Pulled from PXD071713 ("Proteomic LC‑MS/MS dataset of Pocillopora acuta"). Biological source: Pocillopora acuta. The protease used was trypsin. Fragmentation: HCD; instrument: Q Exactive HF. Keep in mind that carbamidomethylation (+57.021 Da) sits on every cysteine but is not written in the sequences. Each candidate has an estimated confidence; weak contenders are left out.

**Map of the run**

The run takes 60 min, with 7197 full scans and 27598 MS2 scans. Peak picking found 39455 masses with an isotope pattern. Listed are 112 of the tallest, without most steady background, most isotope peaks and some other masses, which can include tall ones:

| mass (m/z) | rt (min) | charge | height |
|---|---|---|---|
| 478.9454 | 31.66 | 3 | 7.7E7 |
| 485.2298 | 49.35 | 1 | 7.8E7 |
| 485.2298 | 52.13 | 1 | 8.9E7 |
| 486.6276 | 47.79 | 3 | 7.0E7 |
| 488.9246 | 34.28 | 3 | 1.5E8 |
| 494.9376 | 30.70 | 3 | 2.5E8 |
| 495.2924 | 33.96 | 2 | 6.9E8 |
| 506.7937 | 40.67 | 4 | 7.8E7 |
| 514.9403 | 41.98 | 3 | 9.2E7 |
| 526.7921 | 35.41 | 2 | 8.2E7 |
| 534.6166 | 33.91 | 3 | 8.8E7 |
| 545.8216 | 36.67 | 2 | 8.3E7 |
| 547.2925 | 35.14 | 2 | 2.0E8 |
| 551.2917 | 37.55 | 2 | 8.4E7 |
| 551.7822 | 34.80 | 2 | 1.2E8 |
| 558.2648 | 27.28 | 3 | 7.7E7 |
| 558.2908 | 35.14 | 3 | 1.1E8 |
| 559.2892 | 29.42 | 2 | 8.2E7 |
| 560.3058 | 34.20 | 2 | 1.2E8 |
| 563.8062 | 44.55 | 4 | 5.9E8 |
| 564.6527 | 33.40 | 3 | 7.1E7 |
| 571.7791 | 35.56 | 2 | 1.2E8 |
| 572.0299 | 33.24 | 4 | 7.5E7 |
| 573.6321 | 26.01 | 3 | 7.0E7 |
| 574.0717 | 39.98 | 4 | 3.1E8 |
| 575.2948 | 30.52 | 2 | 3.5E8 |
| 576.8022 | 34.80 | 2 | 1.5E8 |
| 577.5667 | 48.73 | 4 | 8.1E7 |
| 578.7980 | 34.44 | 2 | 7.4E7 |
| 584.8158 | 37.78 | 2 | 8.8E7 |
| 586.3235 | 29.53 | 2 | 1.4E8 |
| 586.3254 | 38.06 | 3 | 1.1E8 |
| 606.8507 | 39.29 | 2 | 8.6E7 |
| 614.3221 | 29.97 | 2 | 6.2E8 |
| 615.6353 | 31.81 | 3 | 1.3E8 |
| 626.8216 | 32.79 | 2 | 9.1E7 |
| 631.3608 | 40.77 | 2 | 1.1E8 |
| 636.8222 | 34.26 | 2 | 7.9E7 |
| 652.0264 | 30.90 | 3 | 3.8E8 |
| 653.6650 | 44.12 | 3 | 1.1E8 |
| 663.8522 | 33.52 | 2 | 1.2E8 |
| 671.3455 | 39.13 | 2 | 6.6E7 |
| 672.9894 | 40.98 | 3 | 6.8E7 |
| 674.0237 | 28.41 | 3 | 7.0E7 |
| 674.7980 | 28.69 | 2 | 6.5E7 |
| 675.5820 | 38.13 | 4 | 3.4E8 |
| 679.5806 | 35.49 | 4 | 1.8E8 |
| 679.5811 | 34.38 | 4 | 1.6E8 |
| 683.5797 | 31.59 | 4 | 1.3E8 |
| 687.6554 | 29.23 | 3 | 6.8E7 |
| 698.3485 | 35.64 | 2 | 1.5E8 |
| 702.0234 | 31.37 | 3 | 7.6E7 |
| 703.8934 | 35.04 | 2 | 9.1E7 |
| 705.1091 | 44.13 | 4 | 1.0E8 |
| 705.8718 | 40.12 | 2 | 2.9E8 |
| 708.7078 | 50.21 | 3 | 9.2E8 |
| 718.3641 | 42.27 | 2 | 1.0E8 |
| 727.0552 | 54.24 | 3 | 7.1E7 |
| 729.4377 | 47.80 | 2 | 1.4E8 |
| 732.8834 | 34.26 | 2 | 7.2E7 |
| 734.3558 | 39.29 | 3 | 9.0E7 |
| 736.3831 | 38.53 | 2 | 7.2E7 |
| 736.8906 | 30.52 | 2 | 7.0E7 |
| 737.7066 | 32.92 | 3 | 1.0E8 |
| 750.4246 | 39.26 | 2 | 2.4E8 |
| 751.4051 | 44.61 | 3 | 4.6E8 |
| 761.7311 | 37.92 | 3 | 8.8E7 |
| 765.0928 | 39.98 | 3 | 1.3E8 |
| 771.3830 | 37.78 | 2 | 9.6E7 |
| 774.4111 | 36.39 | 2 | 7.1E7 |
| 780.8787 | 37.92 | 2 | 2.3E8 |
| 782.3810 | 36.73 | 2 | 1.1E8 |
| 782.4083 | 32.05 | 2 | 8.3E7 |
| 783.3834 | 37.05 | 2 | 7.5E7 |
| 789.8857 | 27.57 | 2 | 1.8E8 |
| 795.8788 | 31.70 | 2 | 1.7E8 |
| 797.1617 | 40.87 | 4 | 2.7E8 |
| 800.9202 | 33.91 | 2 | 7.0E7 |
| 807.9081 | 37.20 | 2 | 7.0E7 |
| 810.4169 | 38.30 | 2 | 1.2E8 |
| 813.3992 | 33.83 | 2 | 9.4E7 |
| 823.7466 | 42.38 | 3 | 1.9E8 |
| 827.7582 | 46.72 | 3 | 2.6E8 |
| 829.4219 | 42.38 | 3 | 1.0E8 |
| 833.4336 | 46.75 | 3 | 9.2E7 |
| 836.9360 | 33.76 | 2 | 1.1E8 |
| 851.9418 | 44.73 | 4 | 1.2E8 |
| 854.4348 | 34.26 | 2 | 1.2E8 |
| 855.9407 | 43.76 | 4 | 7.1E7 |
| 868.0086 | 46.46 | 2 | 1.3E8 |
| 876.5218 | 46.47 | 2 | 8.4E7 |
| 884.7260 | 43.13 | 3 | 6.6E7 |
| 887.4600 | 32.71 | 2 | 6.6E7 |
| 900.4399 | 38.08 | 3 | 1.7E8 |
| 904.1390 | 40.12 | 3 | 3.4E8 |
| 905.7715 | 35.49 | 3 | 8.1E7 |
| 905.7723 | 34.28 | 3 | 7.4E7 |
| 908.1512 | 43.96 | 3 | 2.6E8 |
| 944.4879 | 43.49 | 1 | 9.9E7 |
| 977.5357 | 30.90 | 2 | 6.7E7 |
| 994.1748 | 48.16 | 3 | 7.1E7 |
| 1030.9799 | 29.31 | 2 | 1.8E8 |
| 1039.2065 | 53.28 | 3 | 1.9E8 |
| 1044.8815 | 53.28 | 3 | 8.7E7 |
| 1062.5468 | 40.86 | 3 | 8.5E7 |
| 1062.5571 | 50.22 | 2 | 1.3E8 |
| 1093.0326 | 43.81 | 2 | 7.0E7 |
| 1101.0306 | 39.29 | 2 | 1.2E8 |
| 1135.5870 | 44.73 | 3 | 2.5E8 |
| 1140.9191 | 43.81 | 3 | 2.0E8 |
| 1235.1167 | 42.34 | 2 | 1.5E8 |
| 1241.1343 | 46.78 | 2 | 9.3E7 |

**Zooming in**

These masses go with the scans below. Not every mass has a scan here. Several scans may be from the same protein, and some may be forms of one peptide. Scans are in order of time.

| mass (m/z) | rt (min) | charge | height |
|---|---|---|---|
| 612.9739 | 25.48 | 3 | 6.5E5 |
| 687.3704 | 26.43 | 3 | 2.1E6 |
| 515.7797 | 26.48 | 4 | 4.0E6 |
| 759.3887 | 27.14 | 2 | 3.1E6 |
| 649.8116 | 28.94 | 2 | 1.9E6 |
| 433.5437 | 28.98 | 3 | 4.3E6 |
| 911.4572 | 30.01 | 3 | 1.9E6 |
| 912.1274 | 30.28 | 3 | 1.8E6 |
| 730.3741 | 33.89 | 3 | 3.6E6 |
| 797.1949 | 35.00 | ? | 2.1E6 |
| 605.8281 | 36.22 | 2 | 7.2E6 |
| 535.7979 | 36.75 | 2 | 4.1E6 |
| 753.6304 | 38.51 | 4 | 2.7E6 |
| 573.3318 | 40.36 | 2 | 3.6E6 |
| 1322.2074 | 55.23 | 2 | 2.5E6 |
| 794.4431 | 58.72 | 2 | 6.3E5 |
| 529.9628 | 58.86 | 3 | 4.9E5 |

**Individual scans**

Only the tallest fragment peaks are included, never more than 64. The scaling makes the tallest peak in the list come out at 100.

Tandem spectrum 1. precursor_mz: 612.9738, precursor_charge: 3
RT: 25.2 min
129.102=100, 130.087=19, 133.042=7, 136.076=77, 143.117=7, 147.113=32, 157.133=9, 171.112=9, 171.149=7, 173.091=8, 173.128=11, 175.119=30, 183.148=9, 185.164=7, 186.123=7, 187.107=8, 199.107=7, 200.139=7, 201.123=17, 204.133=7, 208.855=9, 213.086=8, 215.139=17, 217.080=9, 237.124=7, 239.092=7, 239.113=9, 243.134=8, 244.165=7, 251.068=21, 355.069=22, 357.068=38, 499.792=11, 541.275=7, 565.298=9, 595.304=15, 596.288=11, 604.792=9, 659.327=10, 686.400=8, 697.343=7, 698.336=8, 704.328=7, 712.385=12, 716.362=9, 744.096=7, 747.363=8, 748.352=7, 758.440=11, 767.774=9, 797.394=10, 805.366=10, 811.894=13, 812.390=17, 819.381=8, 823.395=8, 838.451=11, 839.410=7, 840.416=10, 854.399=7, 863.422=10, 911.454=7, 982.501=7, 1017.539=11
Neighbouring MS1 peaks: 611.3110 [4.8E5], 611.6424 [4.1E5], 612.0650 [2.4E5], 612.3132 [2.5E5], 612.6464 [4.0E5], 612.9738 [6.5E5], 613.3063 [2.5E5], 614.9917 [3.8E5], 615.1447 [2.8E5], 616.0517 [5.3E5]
Fragment ions: -
ID: unidentified

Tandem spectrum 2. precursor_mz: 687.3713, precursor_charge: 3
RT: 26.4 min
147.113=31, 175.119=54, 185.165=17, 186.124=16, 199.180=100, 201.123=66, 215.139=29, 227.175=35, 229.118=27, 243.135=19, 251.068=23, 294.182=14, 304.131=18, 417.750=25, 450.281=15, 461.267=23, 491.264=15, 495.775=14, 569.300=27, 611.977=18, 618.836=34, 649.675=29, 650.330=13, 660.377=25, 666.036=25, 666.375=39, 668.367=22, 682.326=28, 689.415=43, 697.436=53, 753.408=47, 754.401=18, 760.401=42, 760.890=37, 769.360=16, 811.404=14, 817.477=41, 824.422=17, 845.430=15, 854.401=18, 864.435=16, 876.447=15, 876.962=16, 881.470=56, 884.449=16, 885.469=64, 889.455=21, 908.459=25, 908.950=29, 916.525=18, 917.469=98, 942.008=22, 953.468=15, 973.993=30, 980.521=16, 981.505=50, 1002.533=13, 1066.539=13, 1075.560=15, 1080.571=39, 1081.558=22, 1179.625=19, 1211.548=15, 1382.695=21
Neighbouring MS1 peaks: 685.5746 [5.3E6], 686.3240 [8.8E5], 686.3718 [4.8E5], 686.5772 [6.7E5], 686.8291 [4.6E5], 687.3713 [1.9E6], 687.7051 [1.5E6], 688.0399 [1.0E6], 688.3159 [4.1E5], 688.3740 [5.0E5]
Fragment ions: [(175.119, "y1"), (450.281, "y3"), (753.408, "y6"), (881.470, "y7"), (980.521, "y8"), (1382.695, "y12"), (760.401, "y13++"), (845.430, "y15++"), (917.469, "y17++"), (611.977, "y17+++"), (973.993, "y18++"), (649.675, "y18+++"), (227.175, "b2"), (981.505, "b10"), (1080.571, "b11"), (1179.625, "b12"), (864.435, "y7-NH3"), (885.469, "y17-CH4SO++"), (908.459, "y17-H2O++"), (908.950, "y17-NH3++"), (942.008, "y18-CH4SO++"), (660.377, "b7-H2O"), (199.180, "a2"), (666.036, "precursor-CH4SO+++"), (201.123, "internal EV-CO"), (229.118, "internal EV"), (304.131, "internal GM[Oxidation]V"), (666.375, "precursor-CH4SO+++ isotope")]
ID: ILGSGLHSSEVVQGM[Oxidation]VFKR [almost certain]

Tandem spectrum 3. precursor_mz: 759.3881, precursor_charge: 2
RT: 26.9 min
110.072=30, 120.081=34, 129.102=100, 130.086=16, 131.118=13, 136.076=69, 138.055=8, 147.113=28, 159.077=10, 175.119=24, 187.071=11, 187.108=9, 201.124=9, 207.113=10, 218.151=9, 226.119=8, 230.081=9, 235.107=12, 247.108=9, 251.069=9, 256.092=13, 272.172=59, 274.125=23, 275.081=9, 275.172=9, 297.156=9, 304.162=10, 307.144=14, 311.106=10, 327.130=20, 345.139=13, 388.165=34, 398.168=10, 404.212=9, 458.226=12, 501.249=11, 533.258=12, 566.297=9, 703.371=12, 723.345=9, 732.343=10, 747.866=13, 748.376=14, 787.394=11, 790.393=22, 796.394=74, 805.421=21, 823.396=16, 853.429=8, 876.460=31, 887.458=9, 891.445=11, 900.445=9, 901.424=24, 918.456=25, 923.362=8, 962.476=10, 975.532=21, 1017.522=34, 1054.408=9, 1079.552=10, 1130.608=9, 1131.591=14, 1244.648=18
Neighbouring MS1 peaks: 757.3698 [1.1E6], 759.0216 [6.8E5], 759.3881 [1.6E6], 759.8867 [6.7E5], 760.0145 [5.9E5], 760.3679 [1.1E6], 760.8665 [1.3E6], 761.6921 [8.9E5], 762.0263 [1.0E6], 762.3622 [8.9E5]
Fragment ions: [(147.113, "y1"), (218.151, "y2"), (275.172, "y3"), (404.212, "y4"), (533.258, "y5"), (790.393, "y8"), (918.456, "y9"), (1017.522, "y10"), (1130.608, "y11"), (1244.648, "y12"), (274.125, "b2"), (388.165, "b3"), (501.249, "b4"), (129.102, "y1-H2O"), (130.086, "y1-NH3"), (201.124, "y2-NH3"), (900.445, "y9-H2O"), (901.424, "y9-NH3")]
ID: ICNLVQSGIEEGAK [almost certain]

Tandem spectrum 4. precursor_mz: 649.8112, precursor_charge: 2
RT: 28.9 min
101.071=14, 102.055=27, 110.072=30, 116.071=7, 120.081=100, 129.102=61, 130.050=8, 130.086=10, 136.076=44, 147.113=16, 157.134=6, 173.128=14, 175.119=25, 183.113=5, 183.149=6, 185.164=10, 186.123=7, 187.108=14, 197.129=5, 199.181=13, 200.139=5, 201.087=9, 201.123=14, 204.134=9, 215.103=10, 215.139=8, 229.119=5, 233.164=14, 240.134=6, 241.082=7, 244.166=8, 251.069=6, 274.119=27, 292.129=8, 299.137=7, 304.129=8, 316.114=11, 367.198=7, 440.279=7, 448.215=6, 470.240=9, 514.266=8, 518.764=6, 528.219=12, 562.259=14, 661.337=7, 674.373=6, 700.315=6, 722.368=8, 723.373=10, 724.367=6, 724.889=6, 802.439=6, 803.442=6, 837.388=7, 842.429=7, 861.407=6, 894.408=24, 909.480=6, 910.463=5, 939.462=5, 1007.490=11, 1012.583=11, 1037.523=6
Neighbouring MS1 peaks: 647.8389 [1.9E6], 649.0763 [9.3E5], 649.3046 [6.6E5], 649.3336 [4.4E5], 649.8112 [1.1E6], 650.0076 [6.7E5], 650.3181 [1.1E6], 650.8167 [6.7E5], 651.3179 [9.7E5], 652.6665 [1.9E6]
Fragment ions: [(147.113, "y1"), (204.134, "y2"), (367.198, "y3"), (514.266, "y4"), (722.368, "y6"), (837.388, "y7"), (894.408, "y8"), (1007.490, "y9"), (292.129, "b3"), (129.102, "y1-H2O"), (130.086, "y1-NH3"), (186.123, "y2-H2O"), (187.108, "y2-NH3"), (274.119, "b3-H2O"), (110.072, "immonium H"), (120.081, "immonium F"), (136.076, "immonium Y")]
ID: GSFLGDAHFYGK [almost certain]

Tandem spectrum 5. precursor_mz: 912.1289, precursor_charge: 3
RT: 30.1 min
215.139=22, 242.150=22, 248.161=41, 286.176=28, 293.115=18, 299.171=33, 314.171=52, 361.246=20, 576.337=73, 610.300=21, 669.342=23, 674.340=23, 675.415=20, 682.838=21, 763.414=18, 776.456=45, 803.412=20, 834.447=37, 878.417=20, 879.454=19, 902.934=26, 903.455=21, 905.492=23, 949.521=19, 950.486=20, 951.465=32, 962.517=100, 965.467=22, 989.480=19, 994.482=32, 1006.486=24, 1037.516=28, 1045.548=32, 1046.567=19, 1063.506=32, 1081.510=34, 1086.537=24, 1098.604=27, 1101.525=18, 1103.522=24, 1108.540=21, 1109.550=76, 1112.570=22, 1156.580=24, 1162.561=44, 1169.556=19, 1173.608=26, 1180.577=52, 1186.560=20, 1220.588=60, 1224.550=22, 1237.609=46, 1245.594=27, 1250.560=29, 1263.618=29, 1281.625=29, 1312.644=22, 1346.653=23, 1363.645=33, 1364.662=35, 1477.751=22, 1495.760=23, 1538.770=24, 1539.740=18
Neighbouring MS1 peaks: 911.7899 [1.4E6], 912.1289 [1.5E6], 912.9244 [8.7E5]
Fragment ions: [(248.161, "y2"), (361.246, "y3"), (576.337, "y5"), (776.456, "y7"), (905.492, "y8"), (962.517, "y9"), (1109.550, "y10"), (1237.609, "y11"), (299.171, "b3"), (763.414, "b7"), (834.447, "b8"), (994.482, "b9"), (1081.510, "b10"), (1180.577, "b11"), (1281.625, "b12"), (1495.760, "b14"), (1186.560, "b22++"), (1045.548, "y10-CH4SO"), (1173.608, "y11-CH4SO"), (1220.588, "y11-NH3"), (610.300, "y11-H2O++"), (1063.506, "b10-H2O"), (1162.561, "b11-H2O"), (1263.618, "b12-H2O"), (1364.662, "b13-H2O"), (682.838, "b13-H2O++"), (1477.751, "b14-H2O"), (803.412, "b15-H2O++"), (215.139, "internal TL"), (242.150, "internal LQ")]
ID: GLQVVEHACSVTTLQM[Oxidation]GETVSQITK via the M+2 peak [almost certain]

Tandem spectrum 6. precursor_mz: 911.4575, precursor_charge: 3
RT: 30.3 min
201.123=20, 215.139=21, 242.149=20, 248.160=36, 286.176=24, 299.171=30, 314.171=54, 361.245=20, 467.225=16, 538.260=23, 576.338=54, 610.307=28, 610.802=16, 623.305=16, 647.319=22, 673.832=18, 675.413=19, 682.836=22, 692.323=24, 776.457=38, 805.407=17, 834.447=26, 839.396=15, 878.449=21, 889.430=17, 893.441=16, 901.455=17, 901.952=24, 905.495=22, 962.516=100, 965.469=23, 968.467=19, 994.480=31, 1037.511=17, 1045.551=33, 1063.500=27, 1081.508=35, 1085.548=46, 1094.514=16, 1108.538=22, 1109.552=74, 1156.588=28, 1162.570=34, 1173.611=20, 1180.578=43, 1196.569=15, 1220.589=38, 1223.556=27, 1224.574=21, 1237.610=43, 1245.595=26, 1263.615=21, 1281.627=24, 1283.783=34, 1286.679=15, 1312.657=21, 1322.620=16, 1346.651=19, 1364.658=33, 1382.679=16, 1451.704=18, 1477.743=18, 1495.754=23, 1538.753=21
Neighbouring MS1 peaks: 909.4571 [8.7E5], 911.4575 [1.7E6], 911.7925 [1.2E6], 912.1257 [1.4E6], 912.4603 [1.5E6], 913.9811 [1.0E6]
Fragment ions: [(248.160, "y2"), (361.245, "y3"), (576.338, "y5"), (776.457, "y7"), (905.495, "y8"), (962.516, "y9"), (1109.552, "y10"), (1237.610, "y11"), (299.171, "b3"), (834.447, "b8"), (994.480, "b9"), (1081.508, "b10"), (1180.578, "b11"), (1281.627, "b12"), (1382.679, "b13"), (1495.754, "b14"), (1045.551, "y10-CH4SO"), (1173.611, "y11-CH4SO"), (1220.589, "y11-NH3"), (610.307, "y11-H2O++"), (610.802, "y11-NH3++"), (1063.500, "b10-H2O"), (1162.570, "b11-H2O"), (1263.615, "b12-H2O"), (1364.658, "b13-H2O"), (682.836, "b13-H2O++"), (1477.743, "b14-H2O"), (201.123, "internal VT"), (215.139, "internal TL"), (242.149, "internal LQ")]
ID: GLQVVEHACSVTTLQM[Oxidation]GETVSQITK [almost certain]

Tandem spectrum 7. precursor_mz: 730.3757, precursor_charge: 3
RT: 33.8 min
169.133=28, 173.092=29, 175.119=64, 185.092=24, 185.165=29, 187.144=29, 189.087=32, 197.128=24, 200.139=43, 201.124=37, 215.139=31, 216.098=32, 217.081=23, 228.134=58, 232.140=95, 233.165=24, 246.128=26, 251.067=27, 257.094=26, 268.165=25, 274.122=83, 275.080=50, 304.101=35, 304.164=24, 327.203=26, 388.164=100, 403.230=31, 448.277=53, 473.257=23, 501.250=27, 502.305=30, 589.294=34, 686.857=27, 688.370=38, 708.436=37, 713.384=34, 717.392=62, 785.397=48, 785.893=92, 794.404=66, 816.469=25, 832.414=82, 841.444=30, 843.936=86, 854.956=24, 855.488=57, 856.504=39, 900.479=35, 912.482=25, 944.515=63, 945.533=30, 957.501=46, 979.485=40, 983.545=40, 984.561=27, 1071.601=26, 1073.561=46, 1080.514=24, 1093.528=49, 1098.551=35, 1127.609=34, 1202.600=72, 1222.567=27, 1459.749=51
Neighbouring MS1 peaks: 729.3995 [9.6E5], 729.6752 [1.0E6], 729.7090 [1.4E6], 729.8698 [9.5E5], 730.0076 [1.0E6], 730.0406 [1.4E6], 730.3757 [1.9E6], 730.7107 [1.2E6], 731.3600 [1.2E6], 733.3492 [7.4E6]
Fragment ions: [(175.119, "y1"), (232.140, "y2"), (589.294, "y5"), (688.370, "y6"), (944.515, "y9"), (1073.561, "y10"), (1202.600, "y11"), (686.857, "y13++"), (1459.749, "y14"), (794.404, "y15++"), (843.936, "y16++"), (900.479, "y17++"), (957.501, "y18++"), (274.122, "b2"), (388.164, "b3"), (501.250, "b4"), (785.397, "y15-H2O++"), (785.893, "y15-NH3++"), (246.128, "a2"), (473.257, "a4"), (200.139, "internal AK"), (216.098, "internal QS"), (228.134, "internal NL"), (275.080, "internal CN"), (327.203, "internal NLV")]
ID: ICNLVQSGIEEGAKVELDGR via the M+2 peak [almost certain]

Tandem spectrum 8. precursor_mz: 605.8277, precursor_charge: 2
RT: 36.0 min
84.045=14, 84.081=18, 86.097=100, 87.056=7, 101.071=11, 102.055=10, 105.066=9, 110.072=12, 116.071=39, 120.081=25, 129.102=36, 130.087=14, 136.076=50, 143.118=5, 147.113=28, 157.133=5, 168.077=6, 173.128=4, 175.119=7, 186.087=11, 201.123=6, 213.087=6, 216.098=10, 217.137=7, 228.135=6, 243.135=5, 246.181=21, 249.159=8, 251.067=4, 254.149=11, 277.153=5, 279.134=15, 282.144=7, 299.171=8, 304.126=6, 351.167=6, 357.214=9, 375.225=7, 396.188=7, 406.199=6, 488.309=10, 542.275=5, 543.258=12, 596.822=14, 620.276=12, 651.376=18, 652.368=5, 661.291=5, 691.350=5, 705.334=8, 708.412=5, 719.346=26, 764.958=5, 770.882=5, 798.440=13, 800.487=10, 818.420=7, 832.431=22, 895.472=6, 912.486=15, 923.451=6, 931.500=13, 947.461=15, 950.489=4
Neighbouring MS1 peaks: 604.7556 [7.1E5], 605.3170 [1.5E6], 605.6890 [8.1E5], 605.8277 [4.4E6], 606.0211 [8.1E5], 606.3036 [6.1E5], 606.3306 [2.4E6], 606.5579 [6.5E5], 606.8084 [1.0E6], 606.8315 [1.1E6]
Fragment ions: [(147.113, "y1"), (246.181, "y2"), (375.225, "y3"), (488.309, "y4"), (651.376, "y5"), (798.440, "y6"), (912.486, "y7"), (186.087, "b2"), (299.171, "b3"), (129.102, "y1-H2O"), (130.087, "y1-NH3"), (357.214, "y3-H2O"), (168.077, "b2-H2O"), (282.144, "b3-NH3"), (396.188, "b4-NH3"), (542.275, "b5-H2O"), (543.258, "b5-NH3"), (705.334, "b6-H2O"), (818.420, "b7-H2O"), (947.461, "b8-H2O"), (101.071, "a1"), (596.822, "precursor-H2O++"), (228.135, "internal IN"), (243.135, "internal LE"), (249.159, "internal YL-CO"), (277.153, "internal YL"), (406.199, "internal YLE"), (84.045, "immonium E-H2O"), (84.081, "immonium K-NH3"), (86.097, "immonium L/I"), (87.056, "immonium N"), (102.055, "immonium E"), (120.081, "immonium F"), (136.076, "immonium Y")]
ID: QGINFYLEVK [almost certain]

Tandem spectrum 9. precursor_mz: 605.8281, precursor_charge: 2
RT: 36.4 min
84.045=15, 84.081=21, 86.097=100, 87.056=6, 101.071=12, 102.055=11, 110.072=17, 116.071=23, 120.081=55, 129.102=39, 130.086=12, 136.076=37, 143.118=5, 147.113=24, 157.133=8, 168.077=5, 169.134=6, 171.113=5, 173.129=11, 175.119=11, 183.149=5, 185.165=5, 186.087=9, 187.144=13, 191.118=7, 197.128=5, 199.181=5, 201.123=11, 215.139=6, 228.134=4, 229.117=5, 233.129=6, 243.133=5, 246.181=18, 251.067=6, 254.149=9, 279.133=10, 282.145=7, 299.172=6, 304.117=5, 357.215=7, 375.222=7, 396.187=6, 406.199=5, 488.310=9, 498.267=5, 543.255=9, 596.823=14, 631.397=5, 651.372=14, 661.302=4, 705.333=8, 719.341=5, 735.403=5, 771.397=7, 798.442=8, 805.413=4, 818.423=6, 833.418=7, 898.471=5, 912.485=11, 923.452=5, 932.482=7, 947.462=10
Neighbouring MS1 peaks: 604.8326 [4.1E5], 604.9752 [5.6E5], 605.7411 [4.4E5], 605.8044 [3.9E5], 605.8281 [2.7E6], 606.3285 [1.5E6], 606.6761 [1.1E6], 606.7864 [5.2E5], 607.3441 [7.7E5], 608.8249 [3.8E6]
Same precursor as scan 8 and at about the same time. Recurring here: that scan's b3, y1, y2, y3, y4, y5, y6 and y7.
Fragment ions: [(147.113, "y1"), (246.181, "y2"), (375.222, "y3"), (488.310, "y4"), (651.372, "y5"), (798.442, "y6"), (912.485, "y7"), (186.087, "b2"), (299.172, "b3"), (129.102, "y1-H2O"), (130.086, "y1-NH3"), (357.215, "y3-H2O"), (168.077, "b2-H2O"), (282.145, "b3-NH3"), (396.187, "b4-NH3"), (543.255, "b5-NH3"), (705.333, "b6-H2O"), (818.423, "b7-H2O"), (947.462, "b8-H2O"), (101.071, "a1"), (596.823, "precursor-H2O++"), (143.118, "internal GI-CO"), (171.113, "internal GI"), (201.123, "internal EV-CO"), (215.139, "internal LE-CO"), (228.134, "internal IN"), (229.117, "internal EV"), (243.133, "internal LE"), (406.199, "internal YLE"), (84.045, "immonium E-H2O"), (84.081, "immonium K-NH3"), (86.097, "immonium L/I"), (87.056, "immonium N"), (102.055, "immonium E"), (120.081, "immonium F"), (136.076, "immonium Y")]
ID: QGINFYLEVK [almost certain]

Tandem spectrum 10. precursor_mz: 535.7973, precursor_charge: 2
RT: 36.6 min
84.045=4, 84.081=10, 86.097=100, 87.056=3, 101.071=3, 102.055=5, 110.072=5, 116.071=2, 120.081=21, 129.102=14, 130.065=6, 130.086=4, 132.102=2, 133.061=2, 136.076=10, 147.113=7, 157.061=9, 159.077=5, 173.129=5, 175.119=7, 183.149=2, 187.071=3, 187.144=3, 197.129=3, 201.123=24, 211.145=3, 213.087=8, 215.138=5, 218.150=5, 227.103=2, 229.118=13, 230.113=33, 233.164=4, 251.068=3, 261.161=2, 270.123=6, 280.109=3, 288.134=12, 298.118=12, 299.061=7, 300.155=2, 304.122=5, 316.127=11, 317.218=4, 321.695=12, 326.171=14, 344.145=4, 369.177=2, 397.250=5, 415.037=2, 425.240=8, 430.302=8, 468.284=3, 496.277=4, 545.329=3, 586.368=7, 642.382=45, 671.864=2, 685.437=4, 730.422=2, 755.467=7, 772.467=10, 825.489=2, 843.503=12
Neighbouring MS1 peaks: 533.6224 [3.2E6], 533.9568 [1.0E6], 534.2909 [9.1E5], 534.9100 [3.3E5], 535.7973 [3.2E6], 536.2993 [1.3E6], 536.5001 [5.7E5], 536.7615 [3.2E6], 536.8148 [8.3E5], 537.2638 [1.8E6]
Fragment ions: [(147.113, "y1"), (218.150, "y2"), (317.218, "y3"), (430.302, "y4"), (545.329, "y5"), (642.382, "y6"), (321.695, "y6++"), (755.467, "y7"), (316.127, "b2"), (129.102, "y1-H2O"), (130.086, "y1-NH3"), (201.123, "y2-NH3"), (298.118, "b2-H2O"), (102.055, "a1"), (288.134, "a2"), (183.149, "internal IP-CO"), (211.145, "internal IP"), (213.087, "internal PD"), (326.171, "internal IPD"), (425.240, "internal PDLV"), (496.277, "internal PDLVA"), (84.045, "immonium E-H2O"), (84.081, "immonium K-NH3"), (86.097, "immonium L/I")]
ID: EWIPDLVAK [almost certain]
Likely also present: DLASVNALLR, charge 2, m/z 536.31; its peaks: y1 175.119, b2 229.118, b3 300.155, y5 586.368, y6 685.437, y7 772.467, y8 843.503

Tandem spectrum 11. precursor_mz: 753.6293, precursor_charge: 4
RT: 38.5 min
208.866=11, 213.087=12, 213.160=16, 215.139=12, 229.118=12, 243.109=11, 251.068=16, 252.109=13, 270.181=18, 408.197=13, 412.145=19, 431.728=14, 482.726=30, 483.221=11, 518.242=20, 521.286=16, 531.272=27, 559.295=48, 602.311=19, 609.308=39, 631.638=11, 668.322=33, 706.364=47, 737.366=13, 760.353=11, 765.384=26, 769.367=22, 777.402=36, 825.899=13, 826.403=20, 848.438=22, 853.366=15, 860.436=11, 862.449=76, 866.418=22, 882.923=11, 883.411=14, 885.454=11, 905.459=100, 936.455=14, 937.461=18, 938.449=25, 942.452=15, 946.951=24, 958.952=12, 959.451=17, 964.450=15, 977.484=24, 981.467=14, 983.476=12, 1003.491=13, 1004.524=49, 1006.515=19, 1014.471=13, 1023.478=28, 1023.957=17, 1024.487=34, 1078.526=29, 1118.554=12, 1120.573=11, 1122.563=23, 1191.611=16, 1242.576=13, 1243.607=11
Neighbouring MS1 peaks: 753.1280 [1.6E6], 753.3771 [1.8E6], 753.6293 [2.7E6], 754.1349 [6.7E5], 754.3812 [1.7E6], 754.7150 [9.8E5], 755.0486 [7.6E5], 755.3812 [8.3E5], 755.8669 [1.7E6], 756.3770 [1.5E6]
Fragment ions: [(559.295, "y6"), (706.364, "y7"), (777.402, "y8"), (848.438, "y9"), (905.459, "y10"), (1004.524, "y11"), (252.109, "b2"), (408.197, "b4"), (521.286, "b5"), (668.322, "b6"), (765.384, "b7"), (769.367, "b14++"), (825.899, "b15++"), (882.923, "b16++"), (946.951, "b17++"), (631.638, "b17+++"), (1003.491, "b18++"), (860.436, "b25+++"), (760.353, "b14-H2O++"), (938.449, "b17-NH3++"), (270.181, "internal GVI"), (826.403, "b15++ isotope")]
ID: NHGVIM[Oxidation]PDANKENTINQLVGAAFGAAGQR via the M+2 peak [almost certain]

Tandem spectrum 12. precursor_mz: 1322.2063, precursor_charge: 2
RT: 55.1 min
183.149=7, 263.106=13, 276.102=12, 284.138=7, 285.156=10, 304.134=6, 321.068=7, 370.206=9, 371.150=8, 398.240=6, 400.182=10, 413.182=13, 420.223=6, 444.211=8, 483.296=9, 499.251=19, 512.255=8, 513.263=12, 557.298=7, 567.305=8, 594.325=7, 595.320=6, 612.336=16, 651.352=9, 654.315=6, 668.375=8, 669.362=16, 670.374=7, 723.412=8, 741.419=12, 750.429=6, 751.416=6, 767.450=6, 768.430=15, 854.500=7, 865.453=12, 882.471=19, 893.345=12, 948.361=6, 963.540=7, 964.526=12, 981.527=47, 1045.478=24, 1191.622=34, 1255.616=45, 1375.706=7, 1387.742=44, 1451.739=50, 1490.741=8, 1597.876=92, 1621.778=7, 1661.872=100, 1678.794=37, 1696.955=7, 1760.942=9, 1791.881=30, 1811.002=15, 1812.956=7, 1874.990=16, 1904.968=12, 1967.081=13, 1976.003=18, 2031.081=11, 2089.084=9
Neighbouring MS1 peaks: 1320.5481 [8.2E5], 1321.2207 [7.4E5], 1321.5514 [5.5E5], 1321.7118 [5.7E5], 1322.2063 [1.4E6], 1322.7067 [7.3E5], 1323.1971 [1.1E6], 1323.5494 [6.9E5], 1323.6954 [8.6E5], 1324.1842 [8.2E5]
Fragment ions: [(420.223, "y4"), (654.315, "y6"), (1045.478, "y9"), (1255.616, "y11"), (1451.739, "y13"), (1661.872, "y15"), (1760.942, "y16"), (1874.990, "y17"), (2031.081, "y19"), (499.251, "b5"), (612.336, "b6"), (669.362, "b7"), (768.430, "b8"), (882.471, "b9"), (981.527, "b10"), (1191.622, "y11-CH4SO"), (1387.742, "y13-CH4SO"), (1597.876, "y15-CH4SO"), (1696.955, "y16-CH4SO"), (1967.081, "y19-CH4SO"), (594.325, "b6-H2O"), (651.352, "b7-H2O"), (865.453, "b9-NH3"), (285.156, "internal VGQ"), (370.206, "internal GVNV"), (398.240, "internal VGQI"), (400.182, "internal DVGQ")]
ID: VDVGQIGVNVPIPVPLPM[Oxidation]FSFTGSR via the M+1 peak [highly likely]

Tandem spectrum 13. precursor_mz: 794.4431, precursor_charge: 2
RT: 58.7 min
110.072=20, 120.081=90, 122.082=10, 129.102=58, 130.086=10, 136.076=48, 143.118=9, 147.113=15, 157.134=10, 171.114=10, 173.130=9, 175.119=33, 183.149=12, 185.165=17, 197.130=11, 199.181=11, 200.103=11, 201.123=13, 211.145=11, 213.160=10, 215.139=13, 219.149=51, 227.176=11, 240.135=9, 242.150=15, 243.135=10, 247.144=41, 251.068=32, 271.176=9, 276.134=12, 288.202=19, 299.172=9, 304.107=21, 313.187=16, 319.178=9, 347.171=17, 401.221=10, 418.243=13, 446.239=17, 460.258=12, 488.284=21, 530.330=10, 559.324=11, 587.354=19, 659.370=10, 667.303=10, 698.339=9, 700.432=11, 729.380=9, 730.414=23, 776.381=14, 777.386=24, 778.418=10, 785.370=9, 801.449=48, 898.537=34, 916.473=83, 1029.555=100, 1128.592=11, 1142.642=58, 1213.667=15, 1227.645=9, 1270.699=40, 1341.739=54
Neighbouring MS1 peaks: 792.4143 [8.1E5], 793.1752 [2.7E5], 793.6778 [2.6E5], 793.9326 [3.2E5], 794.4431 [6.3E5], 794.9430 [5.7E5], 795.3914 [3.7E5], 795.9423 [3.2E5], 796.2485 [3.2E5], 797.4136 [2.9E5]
Fragment ions: [(175.119, "y1"), (288.202, "y2"), (530.330, "y4"), (659.370, "y5"), (730.414, "y6"), (801.449, "y7"), (916.473, "y8"), (1029.555, "y9"), (1142.642, "y10"), (1213.667, "y11"), (1270.699, "y12"), (1341.739, "y13"), (247.144, "b2"), (446.239, "b5"), (559.324, "b6"), (271.176, "y2-NH3"), (219.149, "a2"), (418.243, "a5"), (199.181, "internal LL-CO"), (200.103, "internal AGA"), (215.139, "internal EL-CO"), (227.176, "internal LL"), (242.150, "internal GAL"), (243.135, "internal EL"), (276.134, "internal FAG"), (313.187, "internal AGAL"), (347.171, "internal FAGA"), (120.081, "immonium F")]
ID: VFAGALLDAAEELLR [almost certain]

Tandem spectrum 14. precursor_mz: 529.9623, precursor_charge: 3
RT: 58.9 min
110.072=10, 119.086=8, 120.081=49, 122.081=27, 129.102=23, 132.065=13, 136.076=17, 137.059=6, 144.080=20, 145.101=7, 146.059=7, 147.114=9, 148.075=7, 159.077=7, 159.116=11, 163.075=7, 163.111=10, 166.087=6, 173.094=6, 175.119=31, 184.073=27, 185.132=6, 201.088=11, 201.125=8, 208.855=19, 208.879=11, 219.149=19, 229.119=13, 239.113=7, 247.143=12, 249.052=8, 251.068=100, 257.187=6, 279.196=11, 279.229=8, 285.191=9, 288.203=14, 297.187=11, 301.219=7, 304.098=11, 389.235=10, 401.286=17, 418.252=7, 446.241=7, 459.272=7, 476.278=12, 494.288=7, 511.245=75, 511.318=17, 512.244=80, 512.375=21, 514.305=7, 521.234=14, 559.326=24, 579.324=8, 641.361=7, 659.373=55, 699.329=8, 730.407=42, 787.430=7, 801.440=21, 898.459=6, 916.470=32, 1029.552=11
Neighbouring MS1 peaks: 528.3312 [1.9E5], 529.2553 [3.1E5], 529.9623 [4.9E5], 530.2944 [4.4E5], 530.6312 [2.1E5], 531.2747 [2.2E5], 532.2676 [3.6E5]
Same neutral mass as scan 13, in a different charge state and at about the same time. The peaks in common include scan 13's b6, y1, y2, y5, y6, y7, y8 and y9.
Fragment ions: [(175.119, "y1"), (288.203, "y2"), (401.286, "y3"), (659.373, "y5"), (730.407, "y6"), (801.440, "y7"), (916.470, "y8"), (1029.552, "y9"), (247.143, "b2"), (446.241, "b5"), (559.326, "b6"), (787.430, "b8"), (641.361, "y5-H2O"), (898.459, "y8-H2O"), (219.149, "a2"), (120.081, "immonium F")]
ID: VFAGALLDAAEELLR [almost certain]

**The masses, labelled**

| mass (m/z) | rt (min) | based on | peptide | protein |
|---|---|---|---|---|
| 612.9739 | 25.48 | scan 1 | no label | - |
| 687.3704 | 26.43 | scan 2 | ILGSGLHSSEVVQGM[Oxidation]VFKR | T-complex protein 1 subunit theta (A0A3M6TE72) |
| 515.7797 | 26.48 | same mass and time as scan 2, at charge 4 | ILGSGLHSSEVVQGM[Oxidation]VFKR | T-complex protein 1 subunit theta (A0A3M6TE72) |
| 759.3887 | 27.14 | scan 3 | ICNLVQSGIEEGAK | methylmalonate-semialdehyde dehydrogenase (CoA acylating) (A0A3M6UJS4) |
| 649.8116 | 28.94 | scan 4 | GSFLGDAHFYGK | methylmalonate-semialdehyde dehydrogenase (CoA acylating) (A0A3M6UJS4) |
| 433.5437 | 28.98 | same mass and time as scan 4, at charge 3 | GSFLGDAHFYGK | methylmalonate-semialdehyde dehydrogenase (CoA acylating) (A0A3M6UJS4) |
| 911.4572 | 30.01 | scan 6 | GLQVVEHACSVTTLQM[Oxidation]GETVSQITK | methylmalonate-semialdehyde dehydrogenase (CoA acylating) (A0A3M6UJS4) |
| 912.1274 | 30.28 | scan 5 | GLQVVEHACSVTTLQM[Oxidation]GETVSQITK via the M+2 peak | methylmalonate-semialdehyde dehydrogenase (CoA acylating) (A0A3M6UJS4) |
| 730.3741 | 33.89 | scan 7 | ICNLVQSGIEEGAKVELDGR via the M+2 peak | methylmalonate-semialdehyde dehydrogenase (CoA acylating) (A0A3M6UJS4) |
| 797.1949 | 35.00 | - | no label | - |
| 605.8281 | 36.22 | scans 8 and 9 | QGINFYLEVK | methylmalonate-semialdehyde dehydrogenase (CoA acylating) (A0A3M6UJS4) |
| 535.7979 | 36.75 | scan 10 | EWIPDLVAK | methylmalonate-semialdehyde dehydrogenase (CoA acylating) (A0A3M6UJS4) |
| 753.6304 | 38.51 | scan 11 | NHGVIM[Oxidation]PDANKENTINQLVGAAFGAAGQR via the M+2 peak | methylmalonate-semialdehyde dehydrogenase (CoA acylating) (A0A3M6UJS4) |
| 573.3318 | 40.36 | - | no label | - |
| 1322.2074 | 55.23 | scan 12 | VDVGQIGVNVPIPVPLPM[Oxidation]FSFTGSR via the M+1 peak | methylmalonate-semialdehyde dehydrogenase (CoA acylating) (A0A3M6UJS4) |
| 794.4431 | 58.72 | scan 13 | VFAGALLDAAEELLR | T-complex protein 1 subunit theta (A0A3M6TE72) |
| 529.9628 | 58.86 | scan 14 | VFAGALLDAAEELLR | T-complex protein 1 subunit theta (A0A3M6TE72) |

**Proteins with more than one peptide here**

- Scans 2, 13 and 14: 2 peptides of T-complex protein 1 subunit theta (pdam_00003977, A0A3M6TE72, Pocillopora damicornis). These scans cover residues 105-119 and 206-224 of its 543 residues.
- Scans 3, 4, 5, 6, 7, 8, 9, 10, 11 and 12: 8 peptides of methylmalonate-semialdehyde dehydrogenase (CoA acylating) (pdam_00018620, A0A3M6UJS4, Pocillopora damicornis). These scans cover residues 136-160, 283-311, 326-334, 362-381 and 459-505 of its 529 residues.